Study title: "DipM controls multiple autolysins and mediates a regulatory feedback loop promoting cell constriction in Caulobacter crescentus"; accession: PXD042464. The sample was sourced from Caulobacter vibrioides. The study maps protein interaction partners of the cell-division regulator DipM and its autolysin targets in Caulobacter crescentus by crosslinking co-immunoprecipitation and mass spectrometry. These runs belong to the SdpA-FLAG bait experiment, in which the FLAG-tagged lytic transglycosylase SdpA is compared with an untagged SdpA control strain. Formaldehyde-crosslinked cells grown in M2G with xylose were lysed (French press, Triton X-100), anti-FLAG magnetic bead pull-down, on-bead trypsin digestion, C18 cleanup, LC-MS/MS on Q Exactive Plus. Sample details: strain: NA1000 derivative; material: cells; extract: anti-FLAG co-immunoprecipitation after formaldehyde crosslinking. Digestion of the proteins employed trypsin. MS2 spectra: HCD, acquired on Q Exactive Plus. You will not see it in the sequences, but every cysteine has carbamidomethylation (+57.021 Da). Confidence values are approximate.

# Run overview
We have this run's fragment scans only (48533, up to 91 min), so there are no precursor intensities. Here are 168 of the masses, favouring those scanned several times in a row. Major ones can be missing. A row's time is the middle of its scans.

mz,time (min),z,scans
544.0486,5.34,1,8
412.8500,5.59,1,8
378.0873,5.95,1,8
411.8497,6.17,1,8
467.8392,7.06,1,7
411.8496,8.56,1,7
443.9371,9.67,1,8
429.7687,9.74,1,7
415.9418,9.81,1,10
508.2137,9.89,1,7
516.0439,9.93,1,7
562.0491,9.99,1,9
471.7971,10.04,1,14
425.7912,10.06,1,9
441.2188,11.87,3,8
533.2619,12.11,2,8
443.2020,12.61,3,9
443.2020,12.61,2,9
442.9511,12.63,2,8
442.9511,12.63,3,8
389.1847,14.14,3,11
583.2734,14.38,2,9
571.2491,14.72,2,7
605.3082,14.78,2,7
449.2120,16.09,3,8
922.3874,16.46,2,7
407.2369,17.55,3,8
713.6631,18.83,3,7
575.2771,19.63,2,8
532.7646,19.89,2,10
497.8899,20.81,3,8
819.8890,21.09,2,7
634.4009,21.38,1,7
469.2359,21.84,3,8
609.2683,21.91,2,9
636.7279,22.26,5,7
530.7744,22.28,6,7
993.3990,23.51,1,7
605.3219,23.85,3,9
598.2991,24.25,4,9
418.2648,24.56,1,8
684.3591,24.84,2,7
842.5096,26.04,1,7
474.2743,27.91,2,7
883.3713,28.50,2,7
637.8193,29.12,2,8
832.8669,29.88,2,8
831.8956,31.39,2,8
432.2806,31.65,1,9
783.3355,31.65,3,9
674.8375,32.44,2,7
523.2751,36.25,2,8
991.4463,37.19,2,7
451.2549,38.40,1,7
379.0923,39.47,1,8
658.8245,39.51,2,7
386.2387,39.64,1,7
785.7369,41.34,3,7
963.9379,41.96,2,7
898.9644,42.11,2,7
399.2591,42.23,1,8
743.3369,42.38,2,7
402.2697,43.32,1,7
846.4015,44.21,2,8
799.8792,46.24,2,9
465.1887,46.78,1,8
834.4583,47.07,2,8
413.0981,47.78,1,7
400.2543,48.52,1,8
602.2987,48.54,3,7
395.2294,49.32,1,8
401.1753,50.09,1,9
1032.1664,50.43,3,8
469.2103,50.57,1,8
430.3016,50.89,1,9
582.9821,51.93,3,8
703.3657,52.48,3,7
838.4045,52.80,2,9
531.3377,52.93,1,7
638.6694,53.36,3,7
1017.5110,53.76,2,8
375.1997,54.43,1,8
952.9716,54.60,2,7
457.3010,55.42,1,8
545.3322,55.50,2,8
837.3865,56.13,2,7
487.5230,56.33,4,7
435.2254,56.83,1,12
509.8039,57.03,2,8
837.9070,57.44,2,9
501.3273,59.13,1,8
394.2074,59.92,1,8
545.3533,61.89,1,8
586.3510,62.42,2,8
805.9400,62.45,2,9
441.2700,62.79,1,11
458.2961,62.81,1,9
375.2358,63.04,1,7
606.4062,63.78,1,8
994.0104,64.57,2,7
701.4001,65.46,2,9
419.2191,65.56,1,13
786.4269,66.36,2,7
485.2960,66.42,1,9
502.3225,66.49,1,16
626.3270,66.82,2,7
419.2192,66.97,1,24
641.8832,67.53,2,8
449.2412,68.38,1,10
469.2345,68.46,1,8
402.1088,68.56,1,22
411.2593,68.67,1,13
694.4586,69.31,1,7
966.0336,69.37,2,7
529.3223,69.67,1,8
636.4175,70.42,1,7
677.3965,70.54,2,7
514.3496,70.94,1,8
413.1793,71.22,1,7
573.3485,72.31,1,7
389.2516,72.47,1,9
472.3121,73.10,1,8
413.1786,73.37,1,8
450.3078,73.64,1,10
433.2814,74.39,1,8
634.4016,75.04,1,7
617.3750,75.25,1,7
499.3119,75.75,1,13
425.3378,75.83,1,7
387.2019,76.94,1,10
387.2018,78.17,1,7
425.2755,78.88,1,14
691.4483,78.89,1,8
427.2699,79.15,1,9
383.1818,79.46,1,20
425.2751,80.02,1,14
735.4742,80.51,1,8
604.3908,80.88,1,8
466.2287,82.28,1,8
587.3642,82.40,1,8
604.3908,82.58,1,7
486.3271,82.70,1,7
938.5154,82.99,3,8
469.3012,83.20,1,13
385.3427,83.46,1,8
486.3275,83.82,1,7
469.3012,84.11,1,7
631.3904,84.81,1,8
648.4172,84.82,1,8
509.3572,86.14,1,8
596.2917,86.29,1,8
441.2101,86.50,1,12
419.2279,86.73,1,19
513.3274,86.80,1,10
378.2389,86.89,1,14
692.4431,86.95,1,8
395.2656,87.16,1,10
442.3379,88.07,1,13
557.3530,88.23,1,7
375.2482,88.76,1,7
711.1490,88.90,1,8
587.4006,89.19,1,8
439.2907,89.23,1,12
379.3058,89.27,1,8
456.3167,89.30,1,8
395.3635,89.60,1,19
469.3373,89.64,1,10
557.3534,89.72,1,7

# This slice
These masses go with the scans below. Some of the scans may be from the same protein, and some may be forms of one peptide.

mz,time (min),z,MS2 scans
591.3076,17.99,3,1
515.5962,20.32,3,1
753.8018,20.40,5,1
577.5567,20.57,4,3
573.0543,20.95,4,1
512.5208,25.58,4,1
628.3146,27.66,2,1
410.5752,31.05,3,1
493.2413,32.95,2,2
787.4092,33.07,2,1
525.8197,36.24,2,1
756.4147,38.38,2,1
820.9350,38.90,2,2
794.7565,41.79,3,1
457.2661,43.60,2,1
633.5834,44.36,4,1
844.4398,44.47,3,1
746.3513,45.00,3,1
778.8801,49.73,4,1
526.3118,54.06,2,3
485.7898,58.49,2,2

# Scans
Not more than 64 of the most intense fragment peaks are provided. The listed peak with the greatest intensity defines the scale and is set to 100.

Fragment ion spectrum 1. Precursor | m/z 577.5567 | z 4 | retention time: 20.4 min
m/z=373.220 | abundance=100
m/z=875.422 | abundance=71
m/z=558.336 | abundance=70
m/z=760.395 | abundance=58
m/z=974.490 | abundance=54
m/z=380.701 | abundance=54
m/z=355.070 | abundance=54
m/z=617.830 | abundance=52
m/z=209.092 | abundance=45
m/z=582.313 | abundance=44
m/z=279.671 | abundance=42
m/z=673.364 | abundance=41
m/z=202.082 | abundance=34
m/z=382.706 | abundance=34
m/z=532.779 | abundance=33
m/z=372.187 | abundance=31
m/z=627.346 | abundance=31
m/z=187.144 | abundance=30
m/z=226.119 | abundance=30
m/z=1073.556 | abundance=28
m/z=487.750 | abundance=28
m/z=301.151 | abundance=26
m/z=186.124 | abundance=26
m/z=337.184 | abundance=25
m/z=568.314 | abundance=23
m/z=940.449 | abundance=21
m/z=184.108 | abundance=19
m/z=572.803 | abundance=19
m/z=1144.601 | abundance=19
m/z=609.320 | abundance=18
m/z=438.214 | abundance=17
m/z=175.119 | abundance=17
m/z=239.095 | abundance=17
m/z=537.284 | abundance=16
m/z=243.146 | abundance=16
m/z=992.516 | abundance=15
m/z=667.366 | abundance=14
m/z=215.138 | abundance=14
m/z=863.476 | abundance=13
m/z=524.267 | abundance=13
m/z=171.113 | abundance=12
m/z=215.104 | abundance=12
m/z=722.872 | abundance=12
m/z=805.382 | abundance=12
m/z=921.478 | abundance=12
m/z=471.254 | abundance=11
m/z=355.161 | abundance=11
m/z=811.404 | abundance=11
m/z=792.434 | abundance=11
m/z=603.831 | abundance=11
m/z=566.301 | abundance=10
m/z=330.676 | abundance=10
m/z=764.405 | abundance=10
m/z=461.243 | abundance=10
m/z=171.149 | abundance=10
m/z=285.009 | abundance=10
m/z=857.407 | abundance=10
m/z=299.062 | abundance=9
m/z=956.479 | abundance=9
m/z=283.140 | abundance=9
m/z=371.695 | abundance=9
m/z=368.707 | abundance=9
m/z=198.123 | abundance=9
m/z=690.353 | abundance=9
What each peak is: 171.113: VA internal | 175.119: y1 | 186.124: GK internal | 202.082: SN internal | 215.104: VD internal | 226.119: b2-NH3 | 243.146: b2 | 279.671: y5^2+ | 283.140: VSN-H2O internal | 301.151: VSN internal | 337.184: y6^2+ | 355.161: b3-NH3 | 371.695: y7-H2O^2+ | 372.187: b3 | 373.220: y3 | 380.701: y7^2+ | 382.706: b7^2+ | 438.214: y8^2+ | 487.750: y9^2+ | 524.267: b10-NH3^2+ | 532.779: b10^2+ | 537.284: y10^2+ | 558.336: y5 | 572.803: y11^2+ | 582.313: b11^2+ | 609.320: b12-NH3^2+ | 617.830: b12^2+ | 627.346: b6 | 667.366: b13^2+ | 673.364: y6 | 722.872: y14^2+ | 760.395: y7 | 764.405: b7 | 857.407: y8-H2O | 863.476: b8 | 875.422: y8 | 956.479: y9-H2O | 974.490: y9 | 1073.556: y10 | 1144.601: y11
Best candidate: NKEAALHVSNVAVVDSN[Deamidated]GKPTR - very strong, 99%
Protein: Large ribosomal subunit protein uL24 (rplX, B8H4E5)

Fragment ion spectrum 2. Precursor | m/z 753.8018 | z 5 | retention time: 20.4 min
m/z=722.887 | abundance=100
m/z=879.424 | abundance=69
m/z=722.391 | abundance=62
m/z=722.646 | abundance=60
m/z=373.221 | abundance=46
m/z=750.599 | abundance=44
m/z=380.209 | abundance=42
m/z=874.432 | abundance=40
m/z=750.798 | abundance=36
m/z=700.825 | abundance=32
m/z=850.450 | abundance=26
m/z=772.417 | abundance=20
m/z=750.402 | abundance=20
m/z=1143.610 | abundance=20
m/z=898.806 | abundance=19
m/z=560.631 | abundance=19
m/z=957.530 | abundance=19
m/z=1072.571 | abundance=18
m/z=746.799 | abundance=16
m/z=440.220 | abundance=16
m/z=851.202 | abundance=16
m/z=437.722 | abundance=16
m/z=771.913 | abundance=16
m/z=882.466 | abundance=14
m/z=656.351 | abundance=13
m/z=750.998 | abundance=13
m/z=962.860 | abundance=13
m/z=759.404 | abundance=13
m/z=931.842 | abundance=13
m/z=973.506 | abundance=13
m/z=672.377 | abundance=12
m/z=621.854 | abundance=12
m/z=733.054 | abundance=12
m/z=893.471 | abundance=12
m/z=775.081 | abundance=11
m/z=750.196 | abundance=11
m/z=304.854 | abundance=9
What each peak is: 373.221: y3 | 380.209: y7^2+ | 437.722: y8^2+ | 440.220: b8^2+ | 560.631: y16^3+ | 621.854: y12^2+ | 672.377: y6 | 722.391: y14^2+ | 722.887: y14^2+ isotope | 750.196: parent-H2O^5+ | 750.402: parent-NH3^5+ | 750.599: parent-NH3^5+ isotope | 750.798: parent-NH3^5+ 2nd isotope | 750.998: parent-NH3^5+ 3rd isotope | 759.404: y7 | 771.913: y15^2+ | 772.417: y15^2+ isotope | 874.432: y8 | 879.424: b8 | 962.860: y28^3+ | 973.506: y9 | 1072.571: y10 | 1143.610: y11
Best candidate: HTKPTQADPQGGIKNKEAALHVSNVAVVDSNGKPTR - strong, 90%
Protein: Large ribosomal subunit protein uL24 (rplX, B8H4E5)

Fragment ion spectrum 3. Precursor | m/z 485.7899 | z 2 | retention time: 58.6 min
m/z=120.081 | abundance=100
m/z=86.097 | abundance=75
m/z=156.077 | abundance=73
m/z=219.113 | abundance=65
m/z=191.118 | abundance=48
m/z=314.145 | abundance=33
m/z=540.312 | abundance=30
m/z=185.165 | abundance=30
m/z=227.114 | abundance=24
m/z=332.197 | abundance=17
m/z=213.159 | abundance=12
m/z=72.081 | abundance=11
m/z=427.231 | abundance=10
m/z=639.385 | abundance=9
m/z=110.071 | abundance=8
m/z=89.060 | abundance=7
What each peak is: 72.081: immonium V | 86.097: immonium L/I | 110.071: immonium H | 120.081: immonium F | 156.077: y1 | 185.165: LV-CO internal | 191.118: a2 | 213.159: LV internal | 219.113: b2 | 227.114: y2 | 314.145: y3 | 332.197: b3 | 427.231: y4 | 540.312: y5 | 639.385: y6
Best candidate: FALVLLSAH - very strong, 99%
Protein: DNA-directed RNA polymerase subunit omega (rpoZ, B8H618)

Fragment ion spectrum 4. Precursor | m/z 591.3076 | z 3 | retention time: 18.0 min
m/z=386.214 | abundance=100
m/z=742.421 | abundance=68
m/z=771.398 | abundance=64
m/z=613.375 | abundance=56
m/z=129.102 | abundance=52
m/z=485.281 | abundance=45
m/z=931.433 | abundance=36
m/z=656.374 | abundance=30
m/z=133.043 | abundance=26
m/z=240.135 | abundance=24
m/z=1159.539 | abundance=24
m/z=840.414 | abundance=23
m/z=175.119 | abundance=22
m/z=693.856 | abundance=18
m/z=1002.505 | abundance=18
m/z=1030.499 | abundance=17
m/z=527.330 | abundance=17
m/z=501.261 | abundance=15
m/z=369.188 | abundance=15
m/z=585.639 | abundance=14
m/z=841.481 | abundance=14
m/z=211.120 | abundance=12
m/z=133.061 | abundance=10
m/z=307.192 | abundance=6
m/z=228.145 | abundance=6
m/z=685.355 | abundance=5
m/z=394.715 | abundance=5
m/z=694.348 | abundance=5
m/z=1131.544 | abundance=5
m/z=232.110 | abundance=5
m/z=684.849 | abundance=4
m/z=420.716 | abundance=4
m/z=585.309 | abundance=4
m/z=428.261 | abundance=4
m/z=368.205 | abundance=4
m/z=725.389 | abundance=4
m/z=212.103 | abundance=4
What each peak is: 133.043: immonium C(cam) | 175.119: y1 | 211.120: b2-NH3 | 212.103: PN internal | 228.145: b2 | 307.192: y5^2+ | 368.205: y3-H2O | 369.188: y3-NH3 | 386.214: y3 | 428.261: b4 | 485.281: y4 | 501.261: y8^2+ | 527.330: b5 | 585.309: parent-H2O^3+ | 613.375: y5 | 656.374: b6 | 684.849: b12-H2O^2+ | 685.355: b12-H2O^2+ isotope | 693.856: b12^2+ | 725.389: y6-NH3 | 742.421: y6 | 771.398: b7 | 841.481: y7 | 931.433: b8 | 1002.505: a9 | 1030.499: b9 | 1131.544: a10 | 1159.539: b10
Best candidate: ARVTVEDCVEKVPNR - very strong, 99%
Protein: DNA-directed RNA polymerase subunit omega (rpoZ, B8H618)

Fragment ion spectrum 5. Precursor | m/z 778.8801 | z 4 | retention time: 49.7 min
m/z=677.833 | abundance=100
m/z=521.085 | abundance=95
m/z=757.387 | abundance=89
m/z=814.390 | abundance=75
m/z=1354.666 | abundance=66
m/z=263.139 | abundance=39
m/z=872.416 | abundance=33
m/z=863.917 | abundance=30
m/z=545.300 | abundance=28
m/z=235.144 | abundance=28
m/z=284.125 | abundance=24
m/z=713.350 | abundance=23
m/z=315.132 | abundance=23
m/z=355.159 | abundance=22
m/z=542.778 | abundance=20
What each peak is: 235.144: a2 | 263.139: b2 | 284.125: PEG internal | 355.159: PEGA internal | 545.300: y5 | 677.833: y13^2+ | 713.350: y14^2+ | 757.387: y7 | 814.390: y16^2+ | 863.917: y17^2+ | 872.416: y8 | 1354.666: y13
Best candidate: VYLANGDPEGAAEVVAMAPADAKDPDLDAAR - strong, 90%
Protein: Thioredoxin (CCNA_00109, A0A0H3C5Z7)

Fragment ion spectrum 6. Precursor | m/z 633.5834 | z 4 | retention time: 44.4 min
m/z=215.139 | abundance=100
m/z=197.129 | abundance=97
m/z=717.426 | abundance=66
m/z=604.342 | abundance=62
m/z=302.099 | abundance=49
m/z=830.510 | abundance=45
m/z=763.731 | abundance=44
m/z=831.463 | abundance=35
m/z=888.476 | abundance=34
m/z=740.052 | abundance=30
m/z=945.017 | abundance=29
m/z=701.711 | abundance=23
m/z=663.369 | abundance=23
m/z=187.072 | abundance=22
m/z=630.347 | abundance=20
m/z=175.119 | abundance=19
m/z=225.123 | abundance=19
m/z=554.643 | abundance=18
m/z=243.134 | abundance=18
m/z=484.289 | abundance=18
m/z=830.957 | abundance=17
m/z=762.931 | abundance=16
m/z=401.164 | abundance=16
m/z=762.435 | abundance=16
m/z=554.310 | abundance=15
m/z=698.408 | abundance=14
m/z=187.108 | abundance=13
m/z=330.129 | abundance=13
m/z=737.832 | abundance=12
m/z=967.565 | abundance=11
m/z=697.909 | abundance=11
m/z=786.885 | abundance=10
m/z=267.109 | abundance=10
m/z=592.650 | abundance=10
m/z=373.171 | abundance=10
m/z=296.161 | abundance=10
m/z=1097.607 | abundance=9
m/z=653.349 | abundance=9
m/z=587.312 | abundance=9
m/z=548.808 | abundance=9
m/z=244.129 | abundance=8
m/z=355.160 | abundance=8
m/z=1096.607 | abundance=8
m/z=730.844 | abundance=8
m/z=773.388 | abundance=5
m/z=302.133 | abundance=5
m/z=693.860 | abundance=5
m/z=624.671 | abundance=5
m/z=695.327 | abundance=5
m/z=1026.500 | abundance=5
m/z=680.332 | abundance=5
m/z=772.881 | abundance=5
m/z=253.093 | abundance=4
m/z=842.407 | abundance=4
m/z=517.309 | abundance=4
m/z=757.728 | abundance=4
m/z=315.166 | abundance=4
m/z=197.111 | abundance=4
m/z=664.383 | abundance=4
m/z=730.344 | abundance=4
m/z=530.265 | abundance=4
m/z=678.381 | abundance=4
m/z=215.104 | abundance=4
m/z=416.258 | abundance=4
What each peak is: 175.119: y1 | 187.072: AD internal | 187.108: DV-CO internal | 215.104: DV internal | 215.139: a2 | 225.123: b2-H2O | 243.134: b2 | 253.093: DH internal | 267.109: HE internal | 296.161: b3-H2O | 302.099: ADD internal | 330.129: DDV internal | 401.164: ADDV internal | 416.258: y3 | 484.289: y8^2+ | 517.309: y4 | 548.808: y9^2+ | 554.310: y14^3+ | 554.643: y14^3+ isotope | 587.312: y5-NH3 | 592.650: y15^3+ | 604.342: y5 | 630.347: y16^3+ | 663.369: y17^3+ | 697.909: y12^2+ | 698.408: y12^2+ isotope | 701.711: y18^3+ | 717.426: y6 | 740.052: y19^3+ | 762.435: y13^2+ | 762.931: y13^2+ isotope | 763.731: y20^3+ | 830.510: y7 | 830.957: y14^2+ | 842.407: b15-H2O^2+ | 888.476: y15^2+ | 945.017: y16^2+ | 967.565: y8 | 1096.607: y9 | 1097.607: y9 isotope
Best candidate: EIADDVIDHEGLKEHLISTLQR - very strong, 99%
Protein: DNA-directed RNA polymerase subunit omega (rpoZ, B8H618)

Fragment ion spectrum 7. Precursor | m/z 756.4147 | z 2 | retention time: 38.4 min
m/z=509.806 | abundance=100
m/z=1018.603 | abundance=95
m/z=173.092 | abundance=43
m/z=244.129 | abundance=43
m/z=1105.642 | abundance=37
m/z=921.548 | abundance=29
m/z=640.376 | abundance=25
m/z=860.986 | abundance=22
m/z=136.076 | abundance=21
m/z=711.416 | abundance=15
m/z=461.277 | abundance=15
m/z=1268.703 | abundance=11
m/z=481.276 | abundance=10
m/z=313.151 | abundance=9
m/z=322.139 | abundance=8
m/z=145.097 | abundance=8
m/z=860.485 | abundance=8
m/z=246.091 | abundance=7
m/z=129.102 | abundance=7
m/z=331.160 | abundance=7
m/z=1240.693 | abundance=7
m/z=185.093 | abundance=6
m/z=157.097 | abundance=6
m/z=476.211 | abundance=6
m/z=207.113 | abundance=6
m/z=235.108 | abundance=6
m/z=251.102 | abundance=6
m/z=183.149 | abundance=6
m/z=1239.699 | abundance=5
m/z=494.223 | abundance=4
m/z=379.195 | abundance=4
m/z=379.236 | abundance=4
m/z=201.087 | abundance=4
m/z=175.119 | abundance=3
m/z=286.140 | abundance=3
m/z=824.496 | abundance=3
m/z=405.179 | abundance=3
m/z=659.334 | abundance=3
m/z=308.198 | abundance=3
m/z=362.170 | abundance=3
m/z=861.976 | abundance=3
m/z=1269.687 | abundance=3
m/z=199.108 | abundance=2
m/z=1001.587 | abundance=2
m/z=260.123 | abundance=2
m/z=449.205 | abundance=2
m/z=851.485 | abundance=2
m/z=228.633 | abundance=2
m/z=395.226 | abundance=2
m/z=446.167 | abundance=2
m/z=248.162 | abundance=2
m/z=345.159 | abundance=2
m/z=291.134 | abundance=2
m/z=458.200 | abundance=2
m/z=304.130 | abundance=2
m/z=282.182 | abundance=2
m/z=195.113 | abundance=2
What each peak is: 136.076: immonium Y | 145.097: a2 | 157.097: SP-CO internal | 173.092: b2 | 175.119: y1 | 185.093: SP internal | 195.113: PP internal | 199.108: PT internal | 207.113: AY-CO internal | 235.108: AY internal | 244.129: b3 | 251.102: YS internal | 282.182: PIA internal | 304.130: AYS-H2O internal | 308.198: PPI internal | 322.139: AYS internal | 379.236: PPIA internal | 395.226: SPPI internal | 461.277: y9^2+ | 476.211: b5-H2O | 494.223: b5 | 509.806: y10^2+ | 640.376: y6 | 711.416: y7 | 824.496: y8 | 921.548: y9 | 1001.587: y10-NH3 | 1018.603: y10 | 1105.642: y11 | 1268.703: y12
Best candidate: TAAYSPPIAPTGPIR - very strong, 99%
Protein: Creatinine amidohydrolase family protein (CCNA_03693, A0A0H3CFN8)

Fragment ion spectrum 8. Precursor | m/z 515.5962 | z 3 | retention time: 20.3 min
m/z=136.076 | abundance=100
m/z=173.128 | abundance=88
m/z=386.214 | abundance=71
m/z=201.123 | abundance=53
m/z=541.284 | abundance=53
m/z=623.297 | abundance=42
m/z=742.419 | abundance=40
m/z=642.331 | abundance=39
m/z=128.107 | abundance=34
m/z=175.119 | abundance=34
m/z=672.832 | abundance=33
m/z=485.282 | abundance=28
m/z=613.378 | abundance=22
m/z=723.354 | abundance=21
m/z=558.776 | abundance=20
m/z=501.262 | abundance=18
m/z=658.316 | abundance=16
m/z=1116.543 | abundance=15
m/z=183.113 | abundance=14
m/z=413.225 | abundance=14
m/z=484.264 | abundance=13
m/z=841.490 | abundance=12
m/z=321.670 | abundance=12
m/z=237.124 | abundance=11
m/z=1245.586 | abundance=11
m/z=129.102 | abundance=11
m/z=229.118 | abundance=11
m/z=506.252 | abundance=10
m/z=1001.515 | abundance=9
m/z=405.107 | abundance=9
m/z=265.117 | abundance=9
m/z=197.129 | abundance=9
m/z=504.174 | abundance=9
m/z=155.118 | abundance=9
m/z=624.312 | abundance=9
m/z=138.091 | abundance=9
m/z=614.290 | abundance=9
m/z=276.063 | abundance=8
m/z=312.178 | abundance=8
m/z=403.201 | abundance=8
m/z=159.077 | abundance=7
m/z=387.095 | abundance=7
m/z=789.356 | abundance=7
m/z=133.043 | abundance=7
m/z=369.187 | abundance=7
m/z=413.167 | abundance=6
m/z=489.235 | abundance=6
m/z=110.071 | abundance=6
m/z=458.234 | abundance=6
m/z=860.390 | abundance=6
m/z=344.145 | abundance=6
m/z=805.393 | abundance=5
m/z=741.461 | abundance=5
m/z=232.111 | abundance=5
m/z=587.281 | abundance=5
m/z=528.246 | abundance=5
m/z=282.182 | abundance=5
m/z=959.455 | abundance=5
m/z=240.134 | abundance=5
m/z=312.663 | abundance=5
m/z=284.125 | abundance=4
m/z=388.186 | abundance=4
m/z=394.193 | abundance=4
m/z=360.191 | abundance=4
Against scan 4, this peptide measures about 227.13 Da lighter. Shared peaks include that scan's y1, y3, y4, y5, y6, y7 and y8^2+. Moved by the same mass: that scan's b4 to 201.123 (b2 here).
What each peak is: 133.043: immonium C(cam) | 173.128: a2 | 175.119: y1 | 183.113: b2-H2O | 197.129: VP internal | 201.123: b2 | 229.118: VE internal | 276.063: DC internal | 282.182: b3-H2O | 344.145: VED internal | 369.187: y3-NH3 | 386.214: y3 | 387.095: EDC-H2O internal | 405.107: EDC internal | 485.282: y4 | 501.262: y8^2+ | 504.174: VEDC internal | 558.776: y9^2+ | 613.378: y5 | 614.290: y10-H2O^2+ | 623.297: y10^2+ | 672.832: y11^2+ | 723.354: y12^2+ | 742.419: y6 | 841.490: y7 | 1001.515: y8 | 1116.543: y9 | 1245.586: y10
Best candidate: VTVEDCVEKVPNR - very strong, 99%
Protein: DNA-directed RNA polymerase subunit omega (rpoZ, B8H618)

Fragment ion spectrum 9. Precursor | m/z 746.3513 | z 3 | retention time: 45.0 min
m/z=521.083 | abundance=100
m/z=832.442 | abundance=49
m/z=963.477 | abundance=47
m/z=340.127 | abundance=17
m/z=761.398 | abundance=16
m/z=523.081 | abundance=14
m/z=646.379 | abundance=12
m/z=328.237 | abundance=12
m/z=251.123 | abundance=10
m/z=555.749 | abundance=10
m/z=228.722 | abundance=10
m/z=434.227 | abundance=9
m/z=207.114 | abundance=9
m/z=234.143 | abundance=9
What each peak is: 234.143: y2 | 340.127: b3 | 434.227: y4 | 555.749: b11-NH3^2+ | 646.379: y6 | 761.398: y7 | 832.442: y8 | 963.477: y9
Best candidate: SDHIKDGTDASFMADVIEASK - strong, 90%
Protein: Thioredoxin (CCNA_00109, A0A0H3C5Z7)

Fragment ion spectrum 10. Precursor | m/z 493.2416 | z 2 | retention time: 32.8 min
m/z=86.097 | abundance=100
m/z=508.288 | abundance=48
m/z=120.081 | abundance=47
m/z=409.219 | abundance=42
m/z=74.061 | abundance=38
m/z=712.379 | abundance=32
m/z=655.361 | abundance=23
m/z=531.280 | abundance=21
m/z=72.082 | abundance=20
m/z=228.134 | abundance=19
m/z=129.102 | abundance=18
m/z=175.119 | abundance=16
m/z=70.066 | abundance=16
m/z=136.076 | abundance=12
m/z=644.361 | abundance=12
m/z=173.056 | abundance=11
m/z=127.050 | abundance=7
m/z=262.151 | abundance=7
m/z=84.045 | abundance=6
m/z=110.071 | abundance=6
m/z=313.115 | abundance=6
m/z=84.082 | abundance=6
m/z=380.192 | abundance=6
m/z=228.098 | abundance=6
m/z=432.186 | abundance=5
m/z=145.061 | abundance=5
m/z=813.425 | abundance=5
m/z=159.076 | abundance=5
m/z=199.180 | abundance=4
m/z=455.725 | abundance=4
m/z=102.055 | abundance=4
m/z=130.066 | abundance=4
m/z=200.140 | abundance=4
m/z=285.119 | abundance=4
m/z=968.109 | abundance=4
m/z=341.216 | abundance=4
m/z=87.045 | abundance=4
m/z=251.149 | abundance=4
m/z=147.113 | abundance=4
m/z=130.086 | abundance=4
What each peak is: 72.082: immonium V | 74.061: immonium T | 120.081: immonium F | 145.061: a2 | 159.076: TG internal | 173.056: b2 | 175.119: y1 | 262.151: y2 | 313.115: b4-H2O | 409.219: y3 | 455.725: y8-H2O^2+ | 508.288: y4 | 655.361: y5 | 712.379: y6 | 813.425: y7
Best candidate: GDTGFVFSR - very strong, 99%
Protein: DNA gyrase subunit B (gyrB, B8GXQ0)

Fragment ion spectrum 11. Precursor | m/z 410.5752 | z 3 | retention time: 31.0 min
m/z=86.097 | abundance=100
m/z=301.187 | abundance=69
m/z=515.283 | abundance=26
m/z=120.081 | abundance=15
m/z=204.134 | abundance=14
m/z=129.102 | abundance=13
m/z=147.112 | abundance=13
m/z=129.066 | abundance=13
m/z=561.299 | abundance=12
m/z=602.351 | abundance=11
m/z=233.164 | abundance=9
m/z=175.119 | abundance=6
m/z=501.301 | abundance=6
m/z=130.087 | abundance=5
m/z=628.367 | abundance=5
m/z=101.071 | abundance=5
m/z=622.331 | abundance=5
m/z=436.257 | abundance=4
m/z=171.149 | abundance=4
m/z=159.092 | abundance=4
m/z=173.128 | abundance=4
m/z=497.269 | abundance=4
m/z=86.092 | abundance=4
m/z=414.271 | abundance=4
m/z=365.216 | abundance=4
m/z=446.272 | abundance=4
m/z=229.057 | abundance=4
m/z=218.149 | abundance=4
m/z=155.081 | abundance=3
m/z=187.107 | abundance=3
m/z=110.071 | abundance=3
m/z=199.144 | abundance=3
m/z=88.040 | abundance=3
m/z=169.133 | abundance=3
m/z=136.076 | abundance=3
What each peak is: 86.097: immonium L/I | 88.040: immonium D | 129.102: y1-H2O | 130.087: y1-NH3 | 147.112: y1 | 155.081: PG internal | 187.107: y2-NH3 | 204.134: y2 | 301.187: y3 | 365.216: b7^2+ | 414.271: y4 | 497.269: b5-H2O | 501.301: y5 | 515.283: b5 | 602.351: y6 | 628.367: b6
Best candidate: KSALDITSLPGK - very strong, 99%
Protein: DNA gyrase subunit B (gyrB, B8GXQ0)

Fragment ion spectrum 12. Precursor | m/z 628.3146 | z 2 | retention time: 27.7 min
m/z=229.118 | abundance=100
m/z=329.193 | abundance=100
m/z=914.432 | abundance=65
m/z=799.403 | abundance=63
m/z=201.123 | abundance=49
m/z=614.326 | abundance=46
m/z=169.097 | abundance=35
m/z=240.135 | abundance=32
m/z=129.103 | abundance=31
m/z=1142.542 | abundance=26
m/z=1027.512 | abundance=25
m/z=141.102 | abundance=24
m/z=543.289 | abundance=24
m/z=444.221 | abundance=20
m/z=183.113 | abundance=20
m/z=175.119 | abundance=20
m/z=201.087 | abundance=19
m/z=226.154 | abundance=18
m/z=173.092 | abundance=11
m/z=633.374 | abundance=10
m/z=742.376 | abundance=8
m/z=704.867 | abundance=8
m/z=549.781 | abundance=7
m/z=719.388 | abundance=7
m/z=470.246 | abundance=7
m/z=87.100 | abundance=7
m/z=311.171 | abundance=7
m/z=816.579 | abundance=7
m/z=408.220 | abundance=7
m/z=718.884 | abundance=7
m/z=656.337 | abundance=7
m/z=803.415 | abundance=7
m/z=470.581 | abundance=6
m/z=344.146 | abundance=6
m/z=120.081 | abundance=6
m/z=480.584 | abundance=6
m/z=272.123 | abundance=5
What each peak is: 175.119: y1 | 201.123: a2 | 229.118: b2 | 272.123: VDG internal | 329.193: y3 | 344.146: DLD internal | 444.221: y4 | 543.289: y5 | 614.326: y6 | 742.376: y7 | 799.403: y8 | 914.432: y9 | 1027.512: y10 | 1142.542: y11
Best candidate: IDLDGQAVDGPR - very strong, 99%
Protein: N-acyl-D-glucosamine 2-epimerase (CCNA_03732, A0A0H3CCZ1)

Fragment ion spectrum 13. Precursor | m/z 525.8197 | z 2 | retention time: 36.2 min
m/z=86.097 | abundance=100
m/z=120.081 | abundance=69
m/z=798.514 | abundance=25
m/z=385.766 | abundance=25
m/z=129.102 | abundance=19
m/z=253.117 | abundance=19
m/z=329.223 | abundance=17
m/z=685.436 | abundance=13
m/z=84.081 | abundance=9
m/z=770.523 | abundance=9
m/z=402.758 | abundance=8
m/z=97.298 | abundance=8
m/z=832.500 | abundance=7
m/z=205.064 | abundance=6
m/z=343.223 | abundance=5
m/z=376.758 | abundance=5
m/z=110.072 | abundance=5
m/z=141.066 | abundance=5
What each peak is: 84.081: immonium K-NH3 | 86.097: immonium L/I | 120.081: immonium F | 253.117: y2 | 343.223: b6^2+ | 685.436: b6 | 770.523: a7 | 798.514: b7
Best candidate: RKLSSILFS - strong, 90%
Protein: Thioredoxin (CCNA_00109, A0A0H3C5Z7)

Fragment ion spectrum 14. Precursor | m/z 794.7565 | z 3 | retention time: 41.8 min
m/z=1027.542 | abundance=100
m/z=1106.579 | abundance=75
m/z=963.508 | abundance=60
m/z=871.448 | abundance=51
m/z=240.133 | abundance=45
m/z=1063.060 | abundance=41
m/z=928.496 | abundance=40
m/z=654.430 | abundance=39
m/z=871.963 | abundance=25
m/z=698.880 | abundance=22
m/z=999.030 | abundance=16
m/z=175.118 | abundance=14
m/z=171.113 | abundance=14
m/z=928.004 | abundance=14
What each peak is: 171.113: b2 | 175.118: y1 | 240.133: b3-H2O | 654.430: y6 | 698.880: y12^2+ | 871.448: y15^2+ | 928.004: y16^2+ | 963.508: y17^2+ | 999.030: y18^2+ | 1027.542: y19^2+ | 1063.060: y20^2+ | 1106.579: y21^2+
Best candidate: GISAGAALMVDRDNDKNPVVALR - strong, 90%
Protein: DNA-directed RNA polymerase subunit omega (rpoZ, B8H618)

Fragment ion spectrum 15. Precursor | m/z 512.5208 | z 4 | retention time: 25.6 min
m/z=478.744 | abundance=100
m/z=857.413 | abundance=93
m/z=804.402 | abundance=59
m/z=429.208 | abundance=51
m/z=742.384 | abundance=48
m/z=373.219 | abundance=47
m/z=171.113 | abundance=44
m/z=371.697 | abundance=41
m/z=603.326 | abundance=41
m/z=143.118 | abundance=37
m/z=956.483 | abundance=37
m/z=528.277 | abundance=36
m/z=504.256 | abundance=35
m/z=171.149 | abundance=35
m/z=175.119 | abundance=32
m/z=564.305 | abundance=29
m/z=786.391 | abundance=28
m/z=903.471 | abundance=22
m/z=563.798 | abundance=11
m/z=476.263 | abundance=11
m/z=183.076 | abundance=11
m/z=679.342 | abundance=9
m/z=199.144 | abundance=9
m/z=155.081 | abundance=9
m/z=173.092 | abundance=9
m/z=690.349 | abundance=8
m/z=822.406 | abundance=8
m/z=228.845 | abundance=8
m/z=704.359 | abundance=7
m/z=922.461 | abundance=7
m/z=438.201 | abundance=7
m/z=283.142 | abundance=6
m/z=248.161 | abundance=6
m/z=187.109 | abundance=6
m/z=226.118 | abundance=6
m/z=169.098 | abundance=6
What each peak is: 143.118: VA-CO internal | 169.098: VS-H2O internal | 171.113: VA internal | 171.149: VV-CO internal | 173.092: a2 | 175.119: y1 | 183.076: b2-H2O | 187.109: VS internal | 199.144: VV internal | 283.142: N[Ammonia-loss]GK internal | 371.697: y7^2+ | 373.219: y3 | 429.208: y8^2+ | 478.744: y9^2+ | 504.256: b5-H2O | 528.277: y10^2+ | 563.798: y11^2+ | 603.326: b6-H2O | 742.384: y7 | 804.402: b8-H2O | 822.406: b8 | 857.413: y8 | 903.471: b9-H2O | 956.483: y9
Best candidate: EAALHVSNVAVVDSN[Ammonia-loss]GKPTR - weak, 40%
Protein: Large ribosomal subunit protein uL24 (rplX, B8H4E5), if the peptide is right

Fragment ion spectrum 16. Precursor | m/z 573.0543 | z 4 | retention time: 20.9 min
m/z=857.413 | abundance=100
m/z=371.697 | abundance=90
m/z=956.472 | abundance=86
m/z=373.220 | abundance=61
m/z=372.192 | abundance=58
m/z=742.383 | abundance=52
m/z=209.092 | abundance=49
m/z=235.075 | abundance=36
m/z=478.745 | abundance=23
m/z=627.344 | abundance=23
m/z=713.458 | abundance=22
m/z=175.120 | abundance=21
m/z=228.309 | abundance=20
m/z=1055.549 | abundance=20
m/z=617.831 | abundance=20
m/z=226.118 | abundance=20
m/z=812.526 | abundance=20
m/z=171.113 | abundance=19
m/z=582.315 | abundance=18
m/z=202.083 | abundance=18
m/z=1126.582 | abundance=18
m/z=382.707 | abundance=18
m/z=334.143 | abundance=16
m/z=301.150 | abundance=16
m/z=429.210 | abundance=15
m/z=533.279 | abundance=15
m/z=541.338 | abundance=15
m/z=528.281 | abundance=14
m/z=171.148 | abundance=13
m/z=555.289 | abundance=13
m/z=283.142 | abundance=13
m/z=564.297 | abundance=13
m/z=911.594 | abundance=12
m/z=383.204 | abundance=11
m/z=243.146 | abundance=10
Compared with scan 1, this peptide measures about 18.01 Da lighter. Shared peaks include scan 1's b2, b3, b6, b7^2+, b11^2+, b12^2+, y1 and y3. Moved by the same mass, divided by the ion's charge: that scan's y7 to 742.383, y7^2+ to 371.697, y8 to 857.413, y8^2+ to 429.210, y9 to 956.472.
What each peak is: 171.113: VA internal | 175.120: y1 | 202.083: SN internal | 226.118: b2-NH3 | 243.146: b2 | 283.142: N[Ammonia-loss]GK internal | 301.150: VSN internal | 371.697: y7^2+ | 372.192: b3 | 373.220: y3 | 382.707: b7^2+ | 429.210: y8^2+ | 478.745: y9^2+ | 528.281: y10^2+ | 555.289: y11-NH3^2+ | 582.315: b11^2+ | 617.831: b12^2+ | 627.344: b6 | 742.383: y7 | 857.413: y8 | 956.472: y9 | 1055.549: y10 | 1126.582: y11
Best candidate: NKEAALHVSNVAVVDSN[Ammonia-loss]GKPTR - moderate, 70%
Protein: Large ribosomal subunit protein uL24 (rplX, B8H4E5), if the peptide is right

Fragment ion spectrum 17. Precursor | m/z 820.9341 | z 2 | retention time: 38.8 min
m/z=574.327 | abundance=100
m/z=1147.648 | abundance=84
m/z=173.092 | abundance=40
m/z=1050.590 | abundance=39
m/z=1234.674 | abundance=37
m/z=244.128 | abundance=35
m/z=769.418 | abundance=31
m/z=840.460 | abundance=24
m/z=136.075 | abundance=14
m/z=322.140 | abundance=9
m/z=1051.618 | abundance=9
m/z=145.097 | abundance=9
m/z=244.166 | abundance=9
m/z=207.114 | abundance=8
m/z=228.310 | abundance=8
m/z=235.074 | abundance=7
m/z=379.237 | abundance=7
Relative to scan 7, this peptide measures about 129.04 Da heavier. Shared peaks include that scan's b2 and b3. Shifted by that mass, divided by the ion's charge: scan 7's y6 to 769.418 (y7 here), y7 to 840.460 (y8 here), y9 to 1050.590 (y10 here), y10 to 1147.648 (y11 here), y10^2+ to 574.327 (y11^2+ here).
What each peak is: 136.075: immonium Y | 145.097: a2 | 173.092: b2 | 244.128: b3 | 322.140: AYS internal | 574.327: y11^2+ | 769.418: y7 | 840.460: y8 | 1050.590: y10 | 1147.648: y11 | 1234.674: y12
Best candidate: TAAYSPPIAPTGPIRE - strong, 90%
Protein: Creatinine amidohydrolase family protein (CCNA_03693, A0A0H3CFN8)

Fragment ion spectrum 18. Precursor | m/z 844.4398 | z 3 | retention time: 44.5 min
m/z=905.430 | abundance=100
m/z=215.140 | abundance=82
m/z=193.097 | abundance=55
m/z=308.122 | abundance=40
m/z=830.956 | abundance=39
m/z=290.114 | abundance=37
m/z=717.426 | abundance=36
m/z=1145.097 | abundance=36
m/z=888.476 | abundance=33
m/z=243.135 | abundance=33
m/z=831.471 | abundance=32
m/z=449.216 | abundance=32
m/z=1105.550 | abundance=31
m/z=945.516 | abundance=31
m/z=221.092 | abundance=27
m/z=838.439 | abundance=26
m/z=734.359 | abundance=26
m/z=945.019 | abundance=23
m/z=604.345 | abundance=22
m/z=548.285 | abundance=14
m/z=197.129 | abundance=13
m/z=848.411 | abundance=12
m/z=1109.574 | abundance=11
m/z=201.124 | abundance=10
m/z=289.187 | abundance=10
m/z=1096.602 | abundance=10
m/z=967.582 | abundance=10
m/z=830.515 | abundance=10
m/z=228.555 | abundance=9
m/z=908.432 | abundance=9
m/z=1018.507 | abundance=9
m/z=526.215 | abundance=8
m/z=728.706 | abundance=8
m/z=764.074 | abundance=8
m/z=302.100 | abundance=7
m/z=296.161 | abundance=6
The same neutral mass as scan 6, at another charge and at about the same time. Recurring here: scan 6's y5, y6, y7, y8, y9, y14^2+, y15^2+ and y16^2+.
What each peak is: 201.124: IS internal | 215.140: a2 | 243.135: b2 | 296.161: b3-H2O | 302.100: ADD internal | 526.215: b5-H2O | 604.345: y5 | 717.426: y6 | 830.515: y7 | 830.956: y14^2+ | 838.439: parent-H2O^3+ | 888.476: y15^2+ | 945.019: y16^2+ | 945.516: y16^2+ isotope | 967.582: y8 | 1096.602: y9 | 1109.574: y19^2+ | 1145.097: y20^2+
Best candidate: EIADDVIDHEGLKEHLISTLQR - strong, 90%
Protein: DNA-directed RNA polymerase subunit omega (rpoZ, B8H618)

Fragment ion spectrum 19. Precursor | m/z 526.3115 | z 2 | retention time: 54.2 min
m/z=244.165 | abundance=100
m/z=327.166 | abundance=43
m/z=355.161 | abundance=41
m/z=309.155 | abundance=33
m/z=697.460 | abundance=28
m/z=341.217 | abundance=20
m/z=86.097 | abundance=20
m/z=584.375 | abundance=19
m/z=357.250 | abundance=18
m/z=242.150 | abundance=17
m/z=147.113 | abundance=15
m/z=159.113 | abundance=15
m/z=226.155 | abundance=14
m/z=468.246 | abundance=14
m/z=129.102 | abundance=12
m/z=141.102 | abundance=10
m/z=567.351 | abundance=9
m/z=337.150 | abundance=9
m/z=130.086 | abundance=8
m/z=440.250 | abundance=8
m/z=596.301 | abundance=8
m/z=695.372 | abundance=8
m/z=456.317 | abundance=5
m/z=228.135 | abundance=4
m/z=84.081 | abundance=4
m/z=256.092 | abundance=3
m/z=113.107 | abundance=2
What each peak is: 84.081: immonium K-NH3 | 86.097: immonium L/I | 129.102: y1-H2O | 130.086: y1-NH3 | 147.113: y1 | 226.155: y2-H2O | 228.135: QV internal | 242.150: LQ internal | 244.165: y2 | 256.092: b3 | 327.166: a4 | 337.150: b4-H2O | 341.217: VLQ internal | 355.161: b4 | 357.250: y3 | 440.250: a5 | 456.317: y4 | 468.246: b5 | 567.351: y5-NH3 | 584.375: y5 | 596.301: b6 | 695.372: b7 | 697.460: y6
Best candidate: [Gln->pyro-Glu]-QGSVLQVLPK - very strong, 99%
Protein: Large ribosomal subunit protein uL24 (rplX, B8H4E5)

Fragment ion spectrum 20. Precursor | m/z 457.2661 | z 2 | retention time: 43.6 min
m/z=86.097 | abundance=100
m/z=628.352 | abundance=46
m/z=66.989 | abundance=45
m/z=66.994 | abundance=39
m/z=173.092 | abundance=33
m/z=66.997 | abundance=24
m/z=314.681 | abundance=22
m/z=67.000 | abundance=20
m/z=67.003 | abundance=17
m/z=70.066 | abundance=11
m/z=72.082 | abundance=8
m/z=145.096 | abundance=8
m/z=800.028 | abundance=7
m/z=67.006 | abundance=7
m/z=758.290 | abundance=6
What each peak is: 70.066: immonium P | 86.097: immonium L/I | 145.096: a2 | 173.092: b2 | 314.681: y5^2+ | 628.352: y5
Best candidate: TAIPGLWR - strong, 90%
Protein: N-acyl-D-glucosamine 2-epimerase (CCNA_03732, A0A0H3CCZ1)

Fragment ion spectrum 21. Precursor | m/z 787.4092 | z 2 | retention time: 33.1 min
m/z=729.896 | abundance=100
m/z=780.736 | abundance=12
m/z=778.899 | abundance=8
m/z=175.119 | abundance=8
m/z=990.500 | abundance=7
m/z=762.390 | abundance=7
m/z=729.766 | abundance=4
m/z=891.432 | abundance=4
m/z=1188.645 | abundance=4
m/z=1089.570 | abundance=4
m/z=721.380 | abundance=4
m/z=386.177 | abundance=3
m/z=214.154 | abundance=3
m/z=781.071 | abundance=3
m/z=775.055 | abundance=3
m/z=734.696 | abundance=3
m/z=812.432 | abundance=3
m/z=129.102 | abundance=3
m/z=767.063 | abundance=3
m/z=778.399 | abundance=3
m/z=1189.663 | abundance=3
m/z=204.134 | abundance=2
What each peak is: 175.119: y1 | 386.177: b3 | 721.380: y13-NH3^2+ | 729.896: y13^2+ | 762.390: y7 | 778.399: parent-H2O^2+ | 778.899: parent-NH3^2+ | 812.432: b7 | 891.432: y8 | 990.500: y9 | 1089.570: y10 | 1188.645: y11
Best candidate: DNRVVVEGVNMVSR - very strong, 99%
Protein: Large ribosomal subunit protein uL24 (rplX, B8H4E5)

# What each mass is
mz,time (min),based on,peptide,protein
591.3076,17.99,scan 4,ARVTVEDCVEKVPNR,rpoZ
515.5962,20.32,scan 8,VTVEDCVEKVPNR,rpoZ
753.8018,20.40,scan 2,HTKPTQADPQGGIKNKEAALHVSNVAVVDSNGKPTR,rplX
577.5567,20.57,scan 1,NKEAALHVSNVAVVDSN[Deamidated]GKPTR,rplX
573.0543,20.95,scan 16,NKEAALHVSNVAVVDSN[Ammonia-loss]GKPTR (uncertain),"rplX, if the peptide is right"
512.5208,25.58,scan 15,EAALHVSNVAVVDSN[Ammonia-loss]GKPTR (only a guess),"rplX, if the peptide is right"
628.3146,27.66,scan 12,IDLDGQAVDGPR,N-acyl-D-glucosamine 2-epimerase (A0A0H3CCZ1)
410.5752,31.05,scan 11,KSALDITSLPGK,gyrB
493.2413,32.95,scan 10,GDTGFVFSR,gyrB
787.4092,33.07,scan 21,DNRVVVEGVNMVSR,rplX
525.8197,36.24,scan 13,RKLSSILFS,Thioredoxin (A0A0H3C5Z7)
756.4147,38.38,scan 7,TAAYSPPIAPTGPIR,Creatinine amidohydrolase family protein (A0A0H3CFN8)
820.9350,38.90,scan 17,TAAYSPPIAPTGPIRE,Creatinine amidohydrolase family protein (A0A0H3CFN8)
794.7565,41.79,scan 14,GISAGAALMVDRDNDKNPVVALR,rpoZ
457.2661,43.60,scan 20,TAIPGLWR,N-acyl-D-glucosamine 2-epimerase (A0A0H3CCZ1)
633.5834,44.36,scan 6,EIADDVIDHEGLKEHLISTLQR,rpoZ
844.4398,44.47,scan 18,EIADDVIDHEGLKEHLISTLQR,rpoZ
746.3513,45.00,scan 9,SDHIKDGTDASFMADVIEASK,Thioredoxin (A0A0H3C5Z7)
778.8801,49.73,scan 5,VYLANGDPEGAAEVVAMAPADAKDPDLDAAR,Thioredoxin (A0A0H3C5Z7)
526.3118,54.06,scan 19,[Gln->pyro-Glu]-QGSVLQVLPK,rplX
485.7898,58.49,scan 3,FALVLLSAH,rpoZ

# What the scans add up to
- Scans 1, 2, 19 and 21: 4 peptides of Large ribosomal subunit protein uL24 (rplX, B8H4E5). These scans cover residues 22-81 of its 104 residues. Scans 15 and 16 may belong here too.
- Scans 3, 4, 6, 8, 14 and 18: 5 peptides of DNA-directed RNA polymerase subunit omega (rpoZ, B8H618). These scans cover residues 2-25 and 29-73 of its 119 residues.
- Scans 5, 9 and 13: 3 peptides of Thioredoxin (CCNA_00109, A0A0H3C5Z7). These scans cover residues 14-34, 173-203 and 291-299 of its 299 residues.
- Scans 7 and 17: 2 peptides of Creatinine amidohydrolase family protein (CCNA_03693, A0A0H3CFN8). These scans cover residues 186-201 of its 251 residues.
- Scans 10 and 11: 2 peptides of DNA gyrase subunit B (gyrB, B8GXQ0). These scans cover residues 412-423 and 660-668 of its 805 residues.
- Scans 12 and 20: 2 peptides of N-acyl-D-glucosamine 2-epimerase (CCNA_03732, A0A0H3CCZ1). These scans cover residues 43-54 and 342-349 of its 386 residues.